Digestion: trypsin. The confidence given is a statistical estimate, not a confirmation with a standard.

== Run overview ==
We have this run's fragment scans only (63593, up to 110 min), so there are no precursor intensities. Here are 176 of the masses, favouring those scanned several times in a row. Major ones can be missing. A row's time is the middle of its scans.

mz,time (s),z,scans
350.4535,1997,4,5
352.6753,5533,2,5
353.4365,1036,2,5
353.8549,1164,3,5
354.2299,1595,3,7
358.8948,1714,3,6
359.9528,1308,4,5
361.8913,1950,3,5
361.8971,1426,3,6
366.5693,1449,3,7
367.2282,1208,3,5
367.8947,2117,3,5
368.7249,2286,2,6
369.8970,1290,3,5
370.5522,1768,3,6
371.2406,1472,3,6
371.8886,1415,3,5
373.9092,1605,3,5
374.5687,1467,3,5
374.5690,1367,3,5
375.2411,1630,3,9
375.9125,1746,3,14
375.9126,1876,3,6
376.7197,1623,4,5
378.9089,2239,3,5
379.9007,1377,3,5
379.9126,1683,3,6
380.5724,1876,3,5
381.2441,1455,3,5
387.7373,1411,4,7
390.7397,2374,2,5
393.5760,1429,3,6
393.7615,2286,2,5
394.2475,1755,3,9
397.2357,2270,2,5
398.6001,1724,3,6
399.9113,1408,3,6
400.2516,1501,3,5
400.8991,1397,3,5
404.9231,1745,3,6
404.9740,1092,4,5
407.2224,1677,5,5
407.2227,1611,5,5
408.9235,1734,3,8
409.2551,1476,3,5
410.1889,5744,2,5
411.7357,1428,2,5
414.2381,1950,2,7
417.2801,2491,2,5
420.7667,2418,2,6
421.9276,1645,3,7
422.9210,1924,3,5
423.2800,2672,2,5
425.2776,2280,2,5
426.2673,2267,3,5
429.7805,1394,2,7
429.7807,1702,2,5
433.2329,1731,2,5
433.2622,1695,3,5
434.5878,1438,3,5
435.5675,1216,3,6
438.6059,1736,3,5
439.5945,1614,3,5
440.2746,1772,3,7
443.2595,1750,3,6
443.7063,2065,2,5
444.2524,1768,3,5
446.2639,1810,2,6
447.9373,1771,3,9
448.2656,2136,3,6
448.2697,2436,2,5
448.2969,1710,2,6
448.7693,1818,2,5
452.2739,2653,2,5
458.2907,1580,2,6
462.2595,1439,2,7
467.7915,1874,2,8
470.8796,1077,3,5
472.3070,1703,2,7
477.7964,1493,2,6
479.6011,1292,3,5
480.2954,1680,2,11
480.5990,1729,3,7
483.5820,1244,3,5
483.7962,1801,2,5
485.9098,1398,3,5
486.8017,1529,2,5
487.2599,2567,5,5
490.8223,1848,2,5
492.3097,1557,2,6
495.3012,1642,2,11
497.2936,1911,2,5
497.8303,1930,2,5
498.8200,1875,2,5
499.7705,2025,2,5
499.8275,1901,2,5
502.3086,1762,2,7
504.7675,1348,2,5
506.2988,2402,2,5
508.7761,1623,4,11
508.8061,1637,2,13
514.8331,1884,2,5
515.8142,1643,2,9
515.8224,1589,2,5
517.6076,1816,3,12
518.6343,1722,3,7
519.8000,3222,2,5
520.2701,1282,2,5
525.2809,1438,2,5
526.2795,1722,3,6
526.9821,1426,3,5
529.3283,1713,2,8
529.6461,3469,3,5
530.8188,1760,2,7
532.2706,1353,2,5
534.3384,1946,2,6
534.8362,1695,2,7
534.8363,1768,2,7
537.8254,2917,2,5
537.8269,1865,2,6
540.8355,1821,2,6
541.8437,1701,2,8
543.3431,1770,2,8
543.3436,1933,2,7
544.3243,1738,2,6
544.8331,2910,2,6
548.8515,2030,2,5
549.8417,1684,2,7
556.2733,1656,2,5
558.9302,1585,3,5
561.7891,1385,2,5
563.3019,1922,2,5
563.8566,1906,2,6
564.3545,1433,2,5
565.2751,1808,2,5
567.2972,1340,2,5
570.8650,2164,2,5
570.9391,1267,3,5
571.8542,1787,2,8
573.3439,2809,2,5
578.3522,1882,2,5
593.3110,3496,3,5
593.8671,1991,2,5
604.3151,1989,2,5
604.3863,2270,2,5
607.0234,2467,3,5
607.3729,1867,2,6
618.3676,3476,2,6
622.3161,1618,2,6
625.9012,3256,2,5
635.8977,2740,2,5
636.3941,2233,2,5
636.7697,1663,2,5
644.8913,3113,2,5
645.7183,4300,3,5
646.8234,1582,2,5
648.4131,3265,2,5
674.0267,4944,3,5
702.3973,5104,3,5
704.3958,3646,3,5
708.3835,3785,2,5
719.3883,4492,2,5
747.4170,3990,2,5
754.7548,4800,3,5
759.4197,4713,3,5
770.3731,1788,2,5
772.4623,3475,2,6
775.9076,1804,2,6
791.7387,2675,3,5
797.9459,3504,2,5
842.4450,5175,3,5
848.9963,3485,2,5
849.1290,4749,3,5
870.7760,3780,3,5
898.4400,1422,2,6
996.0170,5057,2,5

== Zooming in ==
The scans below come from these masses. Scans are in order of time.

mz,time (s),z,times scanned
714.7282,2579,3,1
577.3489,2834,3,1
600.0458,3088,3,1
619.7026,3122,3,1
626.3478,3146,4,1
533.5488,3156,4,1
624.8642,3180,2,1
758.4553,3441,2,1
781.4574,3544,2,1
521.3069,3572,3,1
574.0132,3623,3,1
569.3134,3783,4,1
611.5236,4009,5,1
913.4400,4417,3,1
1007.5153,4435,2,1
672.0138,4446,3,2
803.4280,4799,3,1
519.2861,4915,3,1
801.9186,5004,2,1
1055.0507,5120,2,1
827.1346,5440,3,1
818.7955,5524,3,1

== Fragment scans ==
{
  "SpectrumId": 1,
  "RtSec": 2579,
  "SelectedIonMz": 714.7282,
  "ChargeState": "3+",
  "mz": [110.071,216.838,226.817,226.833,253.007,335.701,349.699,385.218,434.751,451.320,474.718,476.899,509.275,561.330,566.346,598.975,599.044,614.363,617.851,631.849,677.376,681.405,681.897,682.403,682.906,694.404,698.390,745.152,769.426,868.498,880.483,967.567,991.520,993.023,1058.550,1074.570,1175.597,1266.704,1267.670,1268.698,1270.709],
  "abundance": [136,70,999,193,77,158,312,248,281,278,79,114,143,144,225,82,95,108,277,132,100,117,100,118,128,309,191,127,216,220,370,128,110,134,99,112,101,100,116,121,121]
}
Peak assignments: 451.320 is y_1 +K(tmtpro) | 566.346 is y_2 +D | 694.404 is y_3 +Q | 880.483 is y_4 +W | 509.275 is y_5++ +H | 1074.570 is y_6 +G | 561.330 is b_2 +(tmtpro)-QQ | 698.390 is b_3 +H | 349.699 is b_3++ | 769.426 is b_4 +A | 385.218 is b_4++ | 868.498 is b_5 +V | 434.751 is b_5++ | 967.567 is b_6 +V | 631.849 is b_9++ +TGH | 677.376 is y_3-NH3 | 110.071 is imm(H)
Peptide: (tmtpro)-QQHAVVTGHWQDK(tmtpro)
Conf.: 0.99

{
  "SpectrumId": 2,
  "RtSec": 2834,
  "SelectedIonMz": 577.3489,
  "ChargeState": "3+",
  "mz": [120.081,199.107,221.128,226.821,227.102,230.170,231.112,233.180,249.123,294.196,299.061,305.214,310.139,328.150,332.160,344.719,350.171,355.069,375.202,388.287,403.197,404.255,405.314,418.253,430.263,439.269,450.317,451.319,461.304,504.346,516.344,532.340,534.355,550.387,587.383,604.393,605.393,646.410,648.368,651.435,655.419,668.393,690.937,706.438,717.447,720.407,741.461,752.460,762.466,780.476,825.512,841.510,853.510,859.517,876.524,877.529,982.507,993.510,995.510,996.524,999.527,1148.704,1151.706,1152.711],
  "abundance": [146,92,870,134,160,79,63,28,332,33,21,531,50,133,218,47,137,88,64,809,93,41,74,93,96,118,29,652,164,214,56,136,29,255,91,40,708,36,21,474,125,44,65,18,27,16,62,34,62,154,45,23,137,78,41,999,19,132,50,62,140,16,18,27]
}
Peak assignments: 451.319 is y_1 +K(tmtpro) | 550.387 is y_2 +V | 651.435 is y_3 +T | 780.476 is y_4 +E | 877.529 is y_5 +P | 439.269 is y_5++ | 655.419 is y_6++ +K(tmtpro) | 690.937 is y_7++ +A | 741.461 is y_8++ +T | 249.123 is b_2 +TF | 350.171 is b_3 +T | 853.510 is b_5 +AK(tmtpro) | 762.466 is y_4-H2O | 859.517 is y_5-H2O | 430.263 is y_5-H2O++ | 646.410 is y_6-H2O++ | 231.112 is b_2-H2O | 332.160 is b_3-H2O | 403.197 is b_4-H2O | 418.253 is b_5-H2O++ | 221.128 is a_2 | 825.512 is a_5 | 199.107 is internal PE-CO | 227.102 is internal PE | 310.139 is internal PET-H2O | 328.150 is internal PET | 504.346 is internal AK(tmtpro) | 587.383 is internal TAK(tmtpro)-H2O | 605.393 is internal TAK(tmtpro) | 752.460 is internal FTAK(tmtpro) | 120.081 is imm(F) | 305.214 is cleaved tag
Peptide: TFTAK(tmtpro)PETVK(tmtpro)
Conf.: 0.99

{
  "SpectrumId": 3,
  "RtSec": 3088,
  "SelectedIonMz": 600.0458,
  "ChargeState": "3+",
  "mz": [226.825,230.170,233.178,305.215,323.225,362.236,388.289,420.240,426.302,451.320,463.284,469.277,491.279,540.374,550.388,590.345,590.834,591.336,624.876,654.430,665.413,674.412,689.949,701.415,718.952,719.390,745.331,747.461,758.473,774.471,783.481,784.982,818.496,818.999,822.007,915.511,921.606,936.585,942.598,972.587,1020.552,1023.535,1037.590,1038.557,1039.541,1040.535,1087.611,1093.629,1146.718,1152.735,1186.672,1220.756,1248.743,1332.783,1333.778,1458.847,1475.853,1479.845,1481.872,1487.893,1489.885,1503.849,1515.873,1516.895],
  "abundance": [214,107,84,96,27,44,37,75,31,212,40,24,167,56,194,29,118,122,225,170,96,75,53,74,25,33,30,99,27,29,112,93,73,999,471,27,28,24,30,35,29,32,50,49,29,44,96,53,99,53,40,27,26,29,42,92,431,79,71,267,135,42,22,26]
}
Peak assignments: 451.320 is y_1 +K(tmtpro) | 550.388 is y_2 +V | 665.413 is y_3 +D | 654.430 is y_6++ +PIK(tmtpro) | 718.952 is y_7++ +E | 362.236 is b_1 +(tmtpro)-G | 491.279 is b_2 +E | 701.415 is b_4 +PI | 1248.743 is b_6 +K(tmtpro)D | 624.876 is b_6++ | 674.412 is b_7++ +V | 463.284 is a_2 | 1220.756 is a_6 | 758.473 is internal PIK(tmtpro)D | 305.215 is cleaved tag
Peptide: (tmtpro)-GEPIK(tmtpro)DVK(tmtpro)
Conf.: 0.99

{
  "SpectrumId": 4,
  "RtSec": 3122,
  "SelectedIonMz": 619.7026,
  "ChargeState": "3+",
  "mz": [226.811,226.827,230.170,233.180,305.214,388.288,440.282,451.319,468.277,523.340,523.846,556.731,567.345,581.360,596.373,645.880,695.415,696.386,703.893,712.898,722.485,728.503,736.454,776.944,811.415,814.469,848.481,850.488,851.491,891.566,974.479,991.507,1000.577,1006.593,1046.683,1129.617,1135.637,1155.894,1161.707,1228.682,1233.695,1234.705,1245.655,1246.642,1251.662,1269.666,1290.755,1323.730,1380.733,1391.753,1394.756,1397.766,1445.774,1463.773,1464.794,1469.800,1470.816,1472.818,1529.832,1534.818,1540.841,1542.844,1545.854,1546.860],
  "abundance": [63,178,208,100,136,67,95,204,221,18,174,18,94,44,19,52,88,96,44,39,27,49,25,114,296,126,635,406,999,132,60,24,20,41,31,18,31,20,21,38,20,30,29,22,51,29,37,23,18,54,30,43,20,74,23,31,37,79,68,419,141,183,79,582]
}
Peak assignments: 451.319 is y_1 +K(tmtpro) | 1046.683 is y_3 +YK(tmtpro) | 523.846 is y_3++ | 1161.707 is y_4 +D | 581.360 is y_4++ | 1290.755 is y_5 +E | 645.880 is y_5++ | 695.415 is y_6++ +V | 468.277 is b_1 +(tmtpro)-Y | 567.345 is b_2 +V | 696.386 is b_3 +E | 811.415 is b_4 +D | 974.479 is b_5 +Y | 703.893 is b_6++ +K(tmtpro) | 440.282 is a_1 | 305.214 is cleaved tag
Peptide: (tmtpro)-YVEDYK(tmtpro)K(tmtpro)
Conf.: 0.99

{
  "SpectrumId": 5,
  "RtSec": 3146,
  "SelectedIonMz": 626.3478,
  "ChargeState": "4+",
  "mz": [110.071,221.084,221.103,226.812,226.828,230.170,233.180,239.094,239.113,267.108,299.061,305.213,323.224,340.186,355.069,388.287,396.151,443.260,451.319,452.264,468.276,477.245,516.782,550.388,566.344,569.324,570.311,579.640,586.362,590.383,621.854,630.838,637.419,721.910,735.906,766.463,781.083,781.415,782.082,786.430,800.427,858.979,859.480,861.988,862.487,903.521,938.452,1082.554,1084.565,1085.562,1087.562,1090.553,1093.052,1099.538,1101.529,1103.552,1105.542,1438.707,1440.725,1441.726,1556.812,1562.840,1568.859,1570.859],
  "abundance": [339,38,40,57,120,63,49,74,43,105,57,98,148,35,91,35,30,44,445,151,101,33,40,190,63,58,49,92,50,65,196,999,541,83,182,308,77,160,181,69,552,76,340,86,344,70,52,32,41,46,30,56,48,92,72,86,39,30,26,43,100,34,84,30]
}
Peak assignments: 451.319 is y_1 +K(tmtpro) | 566.344 is y_2 +D | 786.430 is y_4 +YG | 858.979 is b_14++ | 621.854 is parent-H2O++++ | 305.213 is cleaved tag
Peptide: (tmtpro)-ELSSLTAVSPVDGRYGDK(tmtpro)
Conf.: 0.35
Other candidates: none of these [0.65]

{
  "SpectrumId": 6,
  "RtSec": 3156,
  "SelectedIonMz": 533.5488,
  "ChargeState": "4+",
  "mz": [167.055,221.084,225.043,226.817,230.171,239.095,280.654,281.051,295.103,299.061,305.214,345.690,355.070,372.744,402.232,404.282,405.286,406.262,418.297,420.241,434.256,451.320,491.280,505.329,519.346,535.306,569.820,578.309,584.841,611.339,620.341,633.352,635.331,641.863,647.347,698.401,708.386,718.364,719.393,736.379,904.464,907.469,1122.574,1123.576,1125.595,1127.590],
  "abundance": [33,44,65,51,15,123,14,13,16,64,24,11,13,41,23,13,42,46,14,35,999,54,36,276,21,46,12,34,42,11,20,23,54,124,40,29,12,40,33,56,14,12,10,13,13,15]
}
Peak assignments: 372.744 is y_3++ +HK(tmtpro)R | 535.306 is y_6++ +D(-h2o)ID | 584.841 is y_7++ +V | 641.863 is y_8++ +N | 698.401 is y_9++ +I | 420.241 is b_1 +(tmtpro)-D | 491.280 is b_2 +A | 578.309 is b_3 +S | 635.331 is b_4 +G | 736.379 is b_5 +T | 633.352 is y_8-NH3++ | 718.364 is b_5-H2O | 708.386 is a_5 | 305.214 is cleaved tag
Peptide: (tmtpro)-DASGTINVD(-h2o)IDHK(tmtpro)R
Conf.: 0.45
Other candidates: (tmtpro)-DASGTINVDID(-h2o)HK(tmtpro)R [0.45]
Positional isomers that this scan does not fully resolve.

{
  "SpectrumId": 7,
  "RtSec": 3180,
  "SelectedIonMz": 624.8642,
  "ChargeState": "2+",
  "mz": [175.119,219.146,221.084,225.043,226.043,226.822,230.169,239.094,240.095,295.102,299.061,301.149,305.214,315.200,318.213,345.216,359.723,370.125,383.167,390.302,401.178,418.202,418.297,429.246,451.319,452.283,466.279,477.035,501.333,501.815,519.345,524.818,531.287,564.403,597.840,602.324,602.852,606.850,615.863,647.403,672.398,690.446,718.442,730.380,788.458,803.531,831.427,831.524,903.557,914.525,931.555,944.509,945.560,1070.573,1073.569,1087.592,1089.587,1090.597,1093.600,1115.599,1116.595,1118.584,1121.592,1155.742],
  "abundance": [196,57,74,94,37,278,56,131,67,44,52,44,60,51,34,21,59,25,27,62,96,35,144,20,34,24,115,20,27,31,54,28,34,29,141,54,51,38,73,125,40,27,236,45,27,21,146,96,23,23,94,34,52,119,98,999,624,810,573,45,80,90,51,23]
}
Peak assignments: 175.119 is y_1 +R | 418.202 is y_3 +NE | 531.287 is y_4 +L | 602.324 is y_5 +A | 730.380 is y_6 +Q | 831.427 is y_7 +T | 418.297 is b_1 +(tmtpro)-L | 519.345 is b_2 +T | 647.403 is b_3 +Q | 718.442 is b_4 +A | 831.524 is b_5 +L | 945.560 is b_6 +N | 401.178 is y_3-NH3 | 501.333 is b_2-H2O | 390.302 is a_1 | 690.446 is a_4 | 803.531 is a_5 | 615.863 is parent-H2O++ | 301.149 is internal TQA | 305.214 is cleaved tag
Peptide: (tmtpro)-LTQALNER
Conf.: 0.99

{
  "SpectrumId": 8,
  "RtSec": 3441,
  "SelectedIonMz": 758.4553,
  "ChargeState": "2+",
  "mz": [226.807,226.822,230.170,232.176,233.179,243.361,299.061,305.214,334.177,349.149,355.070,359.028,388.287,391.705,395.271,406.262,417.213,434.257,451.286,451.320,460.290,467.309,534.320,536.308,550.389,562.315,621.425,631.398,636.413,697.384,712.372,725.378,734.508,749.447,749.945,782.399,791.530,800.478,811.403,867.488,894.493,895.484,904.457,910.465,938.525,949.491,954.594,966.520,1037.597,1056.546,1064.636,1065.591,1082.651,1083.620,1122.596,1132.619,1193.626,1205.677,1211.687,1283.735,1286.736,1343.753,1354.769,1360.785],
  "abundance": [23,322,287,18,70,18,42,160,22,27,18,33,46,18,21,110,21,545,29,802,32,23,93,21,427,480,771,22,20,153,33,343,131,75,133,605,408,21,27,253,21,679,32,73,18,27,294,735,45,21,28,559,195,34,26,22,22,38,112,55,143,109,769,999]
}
Peak assignments: 451.320 is y_1 +K(tmtpro) | 550.389 is y_2 +V | 621.425 is y_3 +A | 734.508 is y_4 +I | 791.530 is y_5 +G | 954.594 is y_6 +Y | 1082.651 is y_7 +Q | 434.257 is b_1 +(tmtpro)-E | 562.315 is b_2 +Q | 725.378 is b_3 +Y | 782.399 is b_4 +G | 895.484 is b_5 +I | 966.520 is b_6 +A | 1065.591 is b_7 +V | 949.491 is b_6-NH3 | 406.262 is a_1 | 534.320 is a_2 | 697.384 is a_3 | 867.488 is a_5 | 938.525 is a_6 | 1037.597 is a_7 | 749.447 is parent-H2O++ | 749.945 is parent-NH3++ | 334.177 is internal YGI | 349.149 is internal QYG | 305.214 is cleaved tag
Peptide: (tmtpro)-EQYGIAVK(tmtpro)
Conf.: 0.99

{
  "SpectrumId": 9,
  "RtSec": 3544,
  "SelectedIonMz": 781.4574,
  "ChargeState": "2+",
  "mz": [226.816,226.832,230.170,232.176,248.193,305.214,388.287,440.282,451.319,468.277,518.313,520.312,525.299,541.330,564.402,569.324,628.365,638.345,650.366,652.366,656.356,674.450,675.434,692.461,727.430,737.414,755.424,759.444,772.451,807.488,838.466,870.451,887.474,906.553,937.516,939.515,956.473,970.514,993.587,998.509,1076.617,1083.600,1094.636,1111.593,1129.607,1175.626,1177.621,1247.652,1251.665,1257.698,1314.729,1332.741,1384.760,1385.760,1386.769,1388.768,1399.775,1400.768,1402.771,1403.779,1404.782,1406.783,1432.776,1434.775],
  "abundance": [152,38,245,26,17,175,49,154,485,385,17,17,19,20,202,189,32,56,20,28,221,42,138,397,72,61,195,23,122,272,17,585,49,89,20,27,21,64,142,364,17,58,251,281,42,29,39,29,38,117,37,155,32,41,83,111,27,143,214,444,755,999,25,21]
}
Peak assignments: 451.319 is y_1 +K(tmtpro) | 564.402 is y_2 +L | 692.461 is y_3 +Q | 807.488 is y_4 +D | 906.553 is y_5 +V | 993.587 is y_6 +S | 1094.636 is y_7 +T | 468.277 is b_1 +(tmtpro)-Y | 569.324 is b_2 +T | 656.356 is b_3 +S | 755.424 is b_4 +V | 870.451 is b_5 +D | 998.509 is b_6 +Q | 1111.593 is b_7 +L | 674.450 is y_3-H2O | 675.434 is y_3-NH3 | 1076.617 is y_7-H2O | 638.345 is b_3-H2O | 737.414 is b_4-H2O | 440.282 is a_1 | 541.330 is a_2 | 628.365 is a_3 | 727.430 is a_4 | 970.514 is a_6 | 1083.600 is a_7 | 772.451 is parent-H2O++ | 305.214 is cleaved tag
Peptide: (tmtpro)-YTSVDQLK(tmtpro)
Conf.: 0.99

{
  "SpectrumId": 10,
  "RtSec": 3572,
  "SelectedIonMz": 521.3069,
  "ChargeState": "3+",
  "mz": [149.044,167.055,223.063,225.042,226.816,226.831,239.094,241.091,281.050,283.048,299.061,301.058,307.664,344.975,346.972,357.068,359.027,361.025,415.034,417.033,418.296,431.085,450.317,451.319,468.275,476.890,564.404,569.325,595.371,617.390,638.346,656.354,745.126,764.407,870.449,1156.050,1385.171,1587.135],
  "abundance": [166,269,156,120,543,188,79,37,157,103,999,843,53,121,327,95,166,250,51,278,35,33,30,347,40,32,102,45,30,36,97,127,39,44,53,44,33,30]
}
Same neutral mass as scan 9, at another charge and at about the same time. Recurring here: scan 9's b_1, b_2, b_3, b_5, y_1 and y_2.
Peak assignments: 451.319 is y_1 +K(tmtpro) | 564.404 is y_2 +L | 468.275 is b_1 +(tmtpro)-Y | 569.325 is b_2 +T | 656.354 is b_3 +S | 870.449 is b_5 +VD | 638.346 is b_3-H2O
Peptide: (tmtpro)-YTSVDQLK(tmtpro)
Conf.: 0.90

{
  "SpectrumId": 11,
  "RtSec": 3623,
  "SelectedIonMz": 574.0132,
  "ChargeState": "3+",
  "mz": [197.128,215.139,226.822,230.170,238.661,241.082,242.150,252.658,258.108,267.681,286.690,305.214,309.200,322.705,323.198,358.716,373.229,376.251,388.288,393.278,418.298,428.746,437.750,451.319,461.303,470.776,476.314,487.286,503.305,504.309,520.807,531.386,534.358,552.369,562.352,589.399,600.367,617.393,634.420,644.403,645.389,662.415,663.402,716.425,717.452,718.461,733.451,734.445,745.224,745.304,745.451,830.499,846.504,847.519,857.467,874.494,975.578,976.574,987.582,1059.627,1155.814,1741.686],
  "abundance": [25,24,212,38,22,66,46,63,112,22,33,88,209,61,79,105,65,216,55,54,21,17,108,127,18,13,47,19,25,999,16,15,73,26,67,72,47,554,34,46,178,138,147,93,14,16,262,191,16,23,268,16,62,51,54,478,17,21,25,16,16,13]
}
Peak assignments: 451.319 is y_1 +K(tmtpro) | 534.358 is y_2 +T(-h2o) | 267.681 is y_2++ | 662.415 is y_3 +Q | 733.451 is y_4 +A | 975.578 is y_6 +EI | 376.251 is b_1 +(tmtpro)-A | 504.309 is b_2 +Q | 617.393 is b_3 +L | 745.451 is b_4 +Q | 874.494 is b_5 +E | 987.582 is b_6 +I | 644.403 is y_3-H2O | 645.389 is y_3-NH3 | 322.705 is y_3-H2O++ | 323.198 is y_3-NH3++ | 716.425 is y_4-NH3 | 358.716 is y_4-NH3++ | 487.286 is b_2-NH3 | 600.367 is b_3-NH3 | 857.467 is b_5-NH3 | 476.314 is a_2 | 589.399 is a_3 | 717.452 is a_4 | 846.504 is a_5 | 242.150 is internal QL | 258.108 is internal QE | 305.214 is cleaved tag | 976.574 is y_6 13C
Peptide: (tmtpro)-AQLQEIAQT(-h2o)K(tmtpro)
Conf.: 0.90

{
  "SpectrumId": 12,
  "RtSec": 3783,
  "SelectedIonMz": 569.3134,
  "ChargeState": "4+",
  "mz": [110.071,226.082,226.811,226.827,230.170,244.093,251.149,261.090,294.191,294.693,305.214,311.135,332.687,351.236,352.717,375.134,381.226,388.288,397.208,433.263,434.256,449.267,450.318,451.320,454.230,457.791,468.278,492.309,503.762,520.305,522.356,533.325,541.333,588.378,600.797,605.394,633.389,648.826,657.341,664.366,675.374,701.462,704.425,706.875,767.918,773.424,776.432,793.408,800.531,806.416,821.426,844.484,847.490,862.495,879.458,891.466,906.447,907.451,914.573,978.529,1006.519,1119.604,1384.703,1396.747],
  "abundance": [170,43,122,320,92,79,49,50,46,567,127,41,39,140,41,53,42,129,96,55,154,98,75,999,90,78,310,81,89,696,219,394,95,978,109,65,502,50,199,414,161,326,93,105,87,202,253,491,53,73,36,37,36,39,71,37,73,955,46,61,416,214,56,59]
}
Peak assignments: 451.320 is y_1 +K(tmtpro) | 522.356 is y_2 +A | 600.797 is y_8++ | 657.341 is y_9++ +L | 706.875 is y_10++ +V | 821.426 is y_13++ +AGT | 449.267 is b_2 +(tmtpro)-SG | 520.305 is b_3 +A | 633.389 is b_4 +L | 704.425 is b_5 +A | 862.495 is b_7 +GT | 1396.747 is b_12 | 648.826 is y_9-NH3++ | 844.484 is b_7-H2O | 492.309 is a_3 | 605.394 is a_4 | 305.214 is cleaved tag
Peptide: (tmtpro)-SGALAGTVLNDANNQAK(tmtpro) and a sodium ion in place of a proton (+21.982 Da), position not fixed by the fragments
Conf.: 0.90

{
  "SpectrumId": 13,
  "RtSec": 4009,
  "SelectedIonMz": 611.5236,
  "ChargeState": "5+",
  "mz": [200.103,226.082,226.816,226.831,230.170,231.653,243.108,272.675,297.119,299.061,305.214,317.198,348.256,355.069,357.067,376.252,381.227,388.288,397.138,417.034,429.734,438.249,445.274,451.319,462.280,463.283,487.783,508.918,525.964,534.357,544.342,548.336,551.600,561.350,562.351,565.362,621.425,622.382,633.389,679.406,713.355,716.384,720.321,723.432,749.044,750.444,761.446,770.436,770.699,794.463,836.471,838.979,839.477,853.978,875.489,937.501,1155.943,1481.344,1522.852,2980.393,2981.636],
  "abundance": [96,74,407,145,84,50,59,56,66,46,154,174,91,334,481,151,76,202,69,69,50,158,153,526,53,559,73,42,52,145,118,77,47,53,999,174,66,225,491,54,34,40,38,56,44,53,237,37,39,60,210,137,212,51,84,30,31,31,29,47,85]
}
Peak assignments: 562.351 is b_2 +(tmtpro)-RT | 633.389 is b_3 +A | 317.198 is b_3++ | 761.446 is b_5 +GA | 381.227 is b_5++ | 875.489 is b_6 +N | 438.249 is b_6++ | 487.783 is b_7++ +V | 713.355 is y_7-H2O | 544.342 is b_2-H2O | 272.675 is b_2-H2O++ | 429.734 is b_6-NH3++ | 534.357 is a_2
Peptide: (tmtpro)-RTAGANVIEAEGVAYIGMRGLSPDGSR via the M+2 peak
Conf.: 0.35
Other candidates: none of these [0.65]

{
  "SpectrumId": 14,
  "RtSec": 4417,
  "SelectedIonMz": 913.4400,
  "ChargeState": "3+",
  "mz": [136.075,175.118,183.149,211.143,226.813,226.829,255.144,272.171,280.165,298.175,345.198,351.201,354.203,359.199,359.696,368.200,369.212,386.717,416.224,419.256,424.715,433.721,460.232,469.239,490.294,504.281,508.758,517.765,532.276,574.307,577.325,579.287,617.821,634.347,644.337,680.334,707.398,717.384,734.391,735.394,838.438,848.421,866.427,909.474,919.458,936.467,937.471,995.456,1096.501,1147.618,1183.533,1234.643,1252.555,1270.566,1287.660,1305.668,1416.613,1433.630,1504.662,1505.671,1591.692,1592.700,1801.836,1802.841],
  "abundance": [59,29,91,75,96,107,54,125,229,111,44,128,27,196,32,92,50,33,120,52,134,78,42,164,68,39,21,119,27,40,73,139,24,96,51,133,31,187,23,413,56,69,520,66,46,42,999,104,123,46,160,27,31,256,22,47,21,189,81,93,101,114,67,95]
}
Peak assignments: 175.118 is y_1 +R | 272.171 is y_2 +P | 359.199 is y_3 +S | 416.224 is y_4 +G | 579.287 is y_5 +Y | 680.334 is y_6 +T | 995.456 is y_8 +EW | 1096.501 is y_9 +T | 1183.533 is y_10 +S | 1270.566 is y_11 +S | 1433.630 is y_12 +Y | 1504.662 is y_13 +A | 1591.692 is y_14 +S | 1801.836 is y_16 +PL | 419.256 is b_1 +(tmtpro)-N | 490.294 is b_2 +A | 577.325 is b_3 +S | 634.347 is b_4 +G | 735.394 is b_5 +T | 866.427 is b_6 +M | 937.471 is b_7 +A | 1234.643 is b_10 +PLS | 1305.668 is b_11 +A | 255.144 is y_2-NH3 | 1252.555 is y_11-H2O | 1416.613 is y_12-NH3 | 717.384 is b_5-H2O | 848.421 is b_6-H2O | 919.458 is b_7-H2O | 1287.660 is b_11-H2O | 707.398 is a_5 | 838.438 is a_6 | 909.474 is a_7 | 183.149 is internal PL-CO | 211.143 is internal PL | 280.165 is internal PLS-H2O | 298.175 is internal PLS | 369.212 is internal APLS | 532.276 is internal PLSAY | 136.075 is imm(Y) | 1505.671 is y_13 13C | 1592.700 is y_14 13C | 1802.841 is y_16 13C
Peptide: (tmtpro)-NASGTMAPLSAYSSTEWTYGSPR
Conf.: 0.99

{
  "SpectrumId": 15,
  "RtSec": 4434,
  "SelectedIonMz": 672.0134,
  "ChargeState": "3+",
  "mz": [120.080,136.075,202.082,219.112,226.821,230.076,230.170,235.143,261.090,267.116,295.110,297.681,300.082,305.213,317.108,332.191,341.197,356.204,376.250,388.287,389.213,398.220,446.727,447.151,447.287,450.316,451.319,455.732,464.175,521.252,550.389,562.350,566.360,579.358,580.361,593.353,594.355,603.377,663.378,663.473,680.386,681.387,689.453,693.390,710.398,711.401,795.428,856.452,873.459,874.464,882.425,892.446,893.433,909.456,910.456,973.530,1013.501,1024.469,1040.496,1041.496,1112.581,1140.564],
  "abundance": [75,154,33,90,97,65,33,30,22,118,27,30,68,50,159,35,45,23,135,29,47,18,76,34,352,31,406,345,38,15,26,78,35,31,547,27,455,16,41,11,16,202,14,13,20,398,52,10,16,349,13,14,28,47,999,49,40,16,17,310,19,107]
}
Peak assignments: 451.319 is y_1 +K(tmtpro) | 580.361 is y_2 +E | 711.401 is y_3 +M | 356.204 is y_3++ | 874.464 is y_4 +Y | 973.530 is y_5 +V | 376.250 is b_1 +(tmtpro)-A | 447.287 is b_2 +A | 594.355 is b_3 +F | 681.387 is b_4 +S | 795.428 is b_5 +N | 910.456 is b_6 +D | 1041.496 is b_7 +M | 1140.564 is b_8 +V | 562.350 is y_2-H2O | 693.390 is y_3-H2O | 856.452 is y_4-H2O | 663.378 is b_4-H2O | 892.446 is b_6-H2O | 893.433 is b_6-NH3 | 1024.469 is b_7-NH3 | 566.360 is a_3 | 1013.501 is a_7 | 202.082 is internal SN | 219.112 is internal AF | 230.076 is internal ND | 261.090 is internal ME | 267.116 is internal YM-CO | 295.110 is internal YM | 317.108 is internal SND | 464.175 is internal FSND | 120.080 is imm(F) | 136.075 is imm(Y) | 305.213 is cleaved tag
Peptide: (tmtpro)-AAFSNDMVYMEK(tmtpro)
Conf.: 0.99

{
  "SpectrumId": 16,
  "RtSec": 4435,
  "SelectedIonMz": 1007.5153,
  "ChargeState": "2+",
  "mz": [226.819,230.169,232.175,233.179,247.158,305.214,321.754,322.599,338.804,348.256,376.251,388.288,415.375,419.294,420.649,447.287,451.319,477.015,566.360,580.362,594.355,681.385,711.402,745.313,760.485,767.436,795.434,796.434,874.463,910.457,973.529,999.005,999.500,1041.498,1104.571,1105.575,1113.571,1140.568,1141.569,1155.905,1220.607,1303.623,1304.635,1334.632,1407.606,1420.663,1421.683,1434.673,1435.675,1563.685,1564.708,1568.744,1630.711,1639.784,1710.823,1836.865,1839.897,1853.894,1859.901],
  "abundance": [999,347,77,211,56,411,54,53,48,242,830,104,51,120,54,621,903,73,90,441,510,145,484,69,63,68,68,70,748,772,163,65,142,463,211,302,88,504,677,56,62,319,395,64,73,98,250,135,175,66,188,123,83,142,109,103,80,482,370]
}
The same neutral mass as scan 15, at another charge and at about the same time. Shared peaks include scan 15's b_6, b_7, b_8, y_1, y_2, y_3, y_4 and y_5.
Peak assignments: 451.319 is y_1 +K(tmtpro) | 580.362 is y_2 +E | 711.402 is y_3 +M | 874.463 is y_4 +Y | 973.529 is y_5 +V | 1104.571 is y_6 +M | 1420.663 is y_9 +SND | 376.251 is b_1 +(tmtpro)-A | 447.287 is b_2 +A | 594.355 is b_3 +F | 681.385 is b_4 +S | 795.434 is b_5 +N | 910.457 is b_6 +D | 1041.498 is b_7 +M | 1140.568 is b_8 +V | 1303.623 is b_9 +Y | 1434.673 is b_10 +M | 348.256 is a_1 | 419.294 is a_2 | 566.360 is a_3 | 767.436 is a_5 | 999.005 is parent-NH3++ | 305.214 is cleaved tag | 796.434 is b_5 13C | 999.500 is parent-NH3++ 13C | 1141.569 is b_8 13C | 1304.635 is b_9 13C | 1435.675 is b_10 13C
Peptide: (tmtpro)-AAFSNDMVYMEK(tmtpro)
Conf.: 0.99

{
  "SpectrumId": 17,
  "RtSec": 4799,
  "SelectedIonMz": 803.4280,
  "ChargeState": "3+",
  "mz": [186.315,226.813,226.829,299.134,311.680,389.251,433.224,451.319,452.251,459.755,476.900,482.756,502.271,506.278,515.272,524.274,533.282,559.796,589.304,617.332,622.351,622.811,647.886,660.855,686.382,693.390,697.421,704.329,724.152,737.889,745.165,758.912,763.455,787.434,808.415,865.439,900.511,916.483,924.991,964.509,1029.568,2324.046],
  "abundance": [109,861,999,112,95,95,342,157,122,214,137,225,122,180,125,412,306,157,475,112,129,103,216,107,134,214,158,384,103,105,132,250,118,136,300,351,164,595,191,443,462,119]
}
Peak assignments: 502.271 is y_4 | 589.304 is y_5 +S | 704.329 is y_6 +D | 916.483 is y_8 +LV | 1029.568 is y_9 +L | 452.251 is b_1 +(tmtpro)-M(ox) | 622.351 is b_3 +LG | 693.390 is b_4 +A | 808.415 is b_5 +D | 865.439 is b_6 +G | 964.509 is b_7 +V | 506.278 is y_9-H2O++ | 900.511 is b_7-CH4SO
Peptide: (tmtpro)-M(ox)LGADGVTAGSVLLVDSVNNR
Conf.: 0.99

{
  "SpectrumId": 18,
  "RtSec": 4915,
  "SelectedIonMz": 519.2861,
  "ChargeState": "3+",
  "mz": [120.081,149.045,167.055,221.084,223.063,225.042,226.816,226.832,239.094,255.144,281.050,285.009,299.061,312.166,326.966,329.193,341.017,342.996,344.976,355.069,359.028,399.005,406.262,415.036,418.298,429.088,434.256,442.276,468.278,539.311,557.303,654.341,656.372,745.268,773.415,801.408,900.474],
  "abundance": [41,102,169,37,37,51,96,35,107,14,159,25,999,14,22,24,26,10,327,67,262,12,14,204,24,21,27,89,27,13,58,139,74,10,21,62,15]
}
Peak assignments: 329.193 is y_3 +GPR | 442.276 is y_4 +L | 557.303 is y_5 +D | 656.372 is y_6 +V | 468.278 is b_1 +(tmtpro)-Y | 539.311 is b_2 +A | 654.341 is b_3 +D | 801.408 is b_4 +F | 900.474 is b_5 +V | 255.144 is y_2-NH3 | 312.166 is y_3-NH3 | 773.415 is a_4 | 120.081 is imm(F)
Peptide: (tmtpro)-YADFVVDLGPR
Conf.: 0.99

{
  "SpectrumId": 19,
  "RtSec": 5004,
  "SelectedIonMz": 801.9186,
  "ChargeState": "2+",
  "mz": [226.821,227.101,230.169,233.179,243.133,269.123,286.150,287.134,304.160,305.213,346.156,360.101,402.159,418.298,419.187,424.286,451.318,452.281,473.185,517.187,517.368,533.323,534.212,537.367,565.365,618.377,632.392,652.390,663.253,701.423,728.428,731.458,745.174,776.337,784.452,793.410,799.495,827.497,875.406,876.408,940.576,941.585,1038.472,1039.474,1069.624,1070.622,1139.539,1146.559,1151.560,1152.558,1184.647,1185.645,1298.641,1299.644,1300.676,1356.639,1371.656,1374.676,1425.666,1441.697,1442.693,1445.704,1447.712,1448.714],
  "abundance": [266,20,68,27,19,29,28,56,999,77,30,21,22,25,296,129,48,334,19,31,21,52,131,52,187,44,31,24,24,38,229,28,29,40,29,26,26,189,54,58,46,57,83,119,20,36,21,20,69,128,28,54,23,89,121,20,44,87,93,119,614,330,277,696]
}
Peak assignments: 304.160 is y_2 +ER | 419.187 is y_3 +D | 534.212 is y_4 +D | 663.253 is y_5 +E | 776.337 is y_6 +L | 875.406 is y_7 +V | 1038.472 is y_8 +Y | 1151.560 is y_9 +I | 452.281 is b_1 +(tmtpro)-F | 565.365 is b_2 +I | 728.428 is b_3 +Y | 827.497 is b_4 +V | 940.576 is b_5 +L | 1069.624 is b_6 +E | 1184.647 is b_7 +D | 286.150 is y_2-H2O | 287.134 is y_2-NH3 | 402.159 is y_3-NH3 | 517.187 is y_4-NH3 | 424.286 is a_1 | 537.367 is a_2 | 793.410 is parent-NH3++ | 243.133 is internal LE | 360.101 is internal EDD | 473.185 is internal LEDD | 305.213 is cleaved tag | 876.408 is y_7 13C
Peptide: (tmtpro)-FIYVLEDDER
Conf.: 0.99

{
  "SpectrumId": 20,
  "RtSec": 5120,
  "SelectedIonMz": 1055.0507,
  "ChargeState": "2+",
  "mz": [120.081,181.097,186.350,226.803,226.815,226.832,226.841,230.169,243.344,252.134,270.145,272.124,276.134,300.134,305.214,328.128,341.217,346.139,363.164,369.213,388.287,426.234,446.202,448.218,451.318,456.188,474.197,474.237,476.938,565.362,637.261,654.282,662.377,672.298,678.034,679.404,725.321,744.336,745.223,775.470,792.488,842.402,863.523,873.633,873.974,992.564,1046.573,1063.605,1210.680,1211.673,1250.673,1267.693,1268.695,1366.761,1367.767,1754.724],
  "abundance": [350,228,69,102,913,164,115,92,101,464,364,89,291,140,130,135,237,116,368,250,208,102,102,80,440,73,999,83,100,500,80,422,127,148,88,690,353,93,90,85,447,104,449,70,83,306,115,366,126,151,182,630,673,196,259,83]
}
Peak assignments: none
Peptide: unassigned

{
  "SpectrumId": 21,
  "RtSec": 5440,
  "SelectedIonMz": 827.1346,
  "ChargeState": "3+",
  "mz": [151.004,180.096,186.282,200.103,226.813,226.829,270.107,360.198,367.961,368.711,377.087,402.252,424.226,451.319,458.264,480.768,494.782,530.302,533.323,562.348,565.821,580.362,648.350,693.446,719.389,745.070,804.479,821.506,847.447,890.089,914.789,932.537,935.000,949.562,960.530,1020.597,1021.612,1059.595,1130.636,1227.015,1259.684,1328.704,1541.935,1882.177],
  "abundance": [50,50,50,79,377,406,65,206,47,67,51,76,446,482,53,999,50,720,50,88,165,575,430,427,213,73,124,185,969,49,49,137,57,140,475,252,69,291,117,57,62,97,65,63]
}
Peak assignments: 451.319 is y_1 +K(tmtpro) | 580.362 is y_2 +E | 693.446 is y_3 +L | 821.506 is y_4 +Q | 949.562 is y_5 +Q | 1020.597 is y_6 +A | 533.323 is b_2 +(tmtpro)-DL | 648.350 is b_3 +D | 719.389 is b_4 +A | 847.447 is b_5 +Q | 960.530 is b_6 +L | 1059.595 is b_7 +V | 1130.636 is b_8 +A | 1259.684 is b_9 +E | 562.348 is y_2-H2O | 804.479 is y_4-NH3 | 402.252 is y_4-H2O++ | 932.537 is y_5-NH3 | 1328.704 is b_10-H2O | 200.103 is internal AQ
Peptide: (tmtpro)-DLDAQLVAESIAQQLEK(tmtpro)
Conf.: 0.99

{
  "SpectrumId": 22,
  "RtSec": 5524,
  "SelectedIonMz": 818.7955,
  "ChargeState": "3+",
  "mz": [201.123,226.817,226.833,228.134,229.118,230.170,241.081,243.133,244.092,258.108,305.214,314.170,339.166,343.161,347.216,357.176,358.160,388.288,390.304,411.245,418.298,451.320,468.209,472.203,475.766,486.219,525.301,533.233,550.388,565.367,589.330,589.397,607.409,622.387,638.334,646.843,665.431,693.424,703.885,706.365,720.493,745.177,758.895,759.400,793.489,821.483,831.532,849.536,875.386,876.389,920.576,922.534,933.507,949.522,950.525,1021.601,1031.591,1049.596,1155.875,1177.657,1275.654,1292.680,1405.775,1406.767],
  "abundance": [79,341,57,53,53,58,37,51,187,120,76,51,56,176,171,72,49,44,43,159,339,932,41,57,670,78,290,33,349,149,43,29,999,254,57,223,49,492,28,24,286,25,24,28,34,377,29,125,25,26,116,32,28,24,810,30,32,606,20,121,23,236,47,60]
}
Peak assignments: 451.320 is y_1 +K(tmtpro) | 550.388 is y_2 +V | 607.409 is y_3 +G | 720.493 is y_4 +L | 849.536 is y_5 +E | 920.576 is y_6 +A | 418.298 is b_1 +(tmtpro)-I | 565.367 is b_2 +F | 622.387 is b_3 +G | 693.424 is b_4 +A | 821.483 is b_5 +Q | 950.525 is b_6 +E | 1049.596 is b_7 +V | 1177.657 is b_8 +Q | 1292.680 is b_9 +D | 1405.775 is b_10 +I | 589.397 is y_3-H2O | 831.532 is y_5-H2O | 933.507 is b_6-NH3 | 1031.591 is b_7-H2O | 1275.654 is b_9-NH3 | 390.304 is a_1 | 665.431 is a_4 | 793.489 is a_5 | 922.534 is a_6 | 1021.601 is a_7 | 201.123 is internal EV-CO | 228.134 is internal VQ | 229.118 is internal EV | 243.133 is internal IE | 244.092 is internal QD | 258.108 is internal QE | 314.170 is internal IEA | 339.166 is internal QEV-H2O | 343.161 is internal VQD | 357.176 is internal QEV | 358.160 is internal DIE | 472.203 is internal EVQD | 486.219 is internal QDIE | 305.214 is cleaved tag | 1406.767 is b_10 13C
Peptide: (tmtpro)-IFGAQEVQDIEAELGVK(tmtpro)
Conf.: 0.99

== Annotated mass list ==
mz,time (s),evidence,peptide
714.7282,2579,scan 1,(tmtpro)-QQHAVVTGHWQDK(tmtpro)
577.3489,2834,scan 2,TFTAK(tmtpro)PETVK(tmtpro)
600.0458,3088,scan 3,(tmtpro)-GEPIK(tmtpro)DVK(tmtpro)
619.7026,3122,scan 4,(tmtpro)-YVEDYK(tmtpro)K(tmtpro)
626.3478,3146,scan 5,(tmtpro)-ELSSLTAVSPVDGRYGDK(tmtpro) (only a guess)
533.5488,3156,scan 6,(tmtpro)-DASGTINVD(-h2o)IDHK(tmtpro)R (site uncertain)
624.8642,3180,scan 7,(tmtpro)-LTQALNER
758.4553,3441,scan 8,(tmtpro)-EQYGIAVK(tmtpro)
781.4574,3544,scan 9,(tmtpro)-YTSVDQLK(tmtpro)
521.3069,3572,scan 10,(tmtpro)-YTSVDQLK(tmtpro)
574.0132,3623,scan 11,(tmtpro)-AQLQEIAQT(-h2o)K(tmtpro)
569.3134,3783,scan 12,(tmtpro)-SGALAGTVLNDANNQAK(tmtpro) with a sodium ion in place of a proton (+21.982 Da); the site is not settled
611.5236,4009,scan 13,(tmtpro)-RTAGANVIEAEGVAYIGMRGLSPDGSR via the M+2 peak (only a guess)
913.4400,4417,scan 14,(tmtpro)-NASGTMAPLSAYSSTEWTYGSPR
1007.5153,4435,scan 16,(tmtpro)-AAFSNDMVYMEK(tmtpro)
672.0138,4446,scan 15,(tmtpro)-AAFSNDMVYMEK(tmtpro)
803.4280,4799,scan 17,(tmtpro)-M(ox)LGADGVTAGSVLLVDSVNNR
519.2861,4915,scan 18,(tmtpro)-YADFVVDLGPR
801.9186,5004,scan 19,(tmtpro)-FIYVLEDDER
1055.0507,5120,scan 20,no label
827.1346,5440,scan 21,(tmtpro)-DLDAQLVAESIAQQLEK(tmtpro)
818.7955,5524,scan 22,(tmtpro)-IFGAQEVQDIEAELGVK(tmtpro)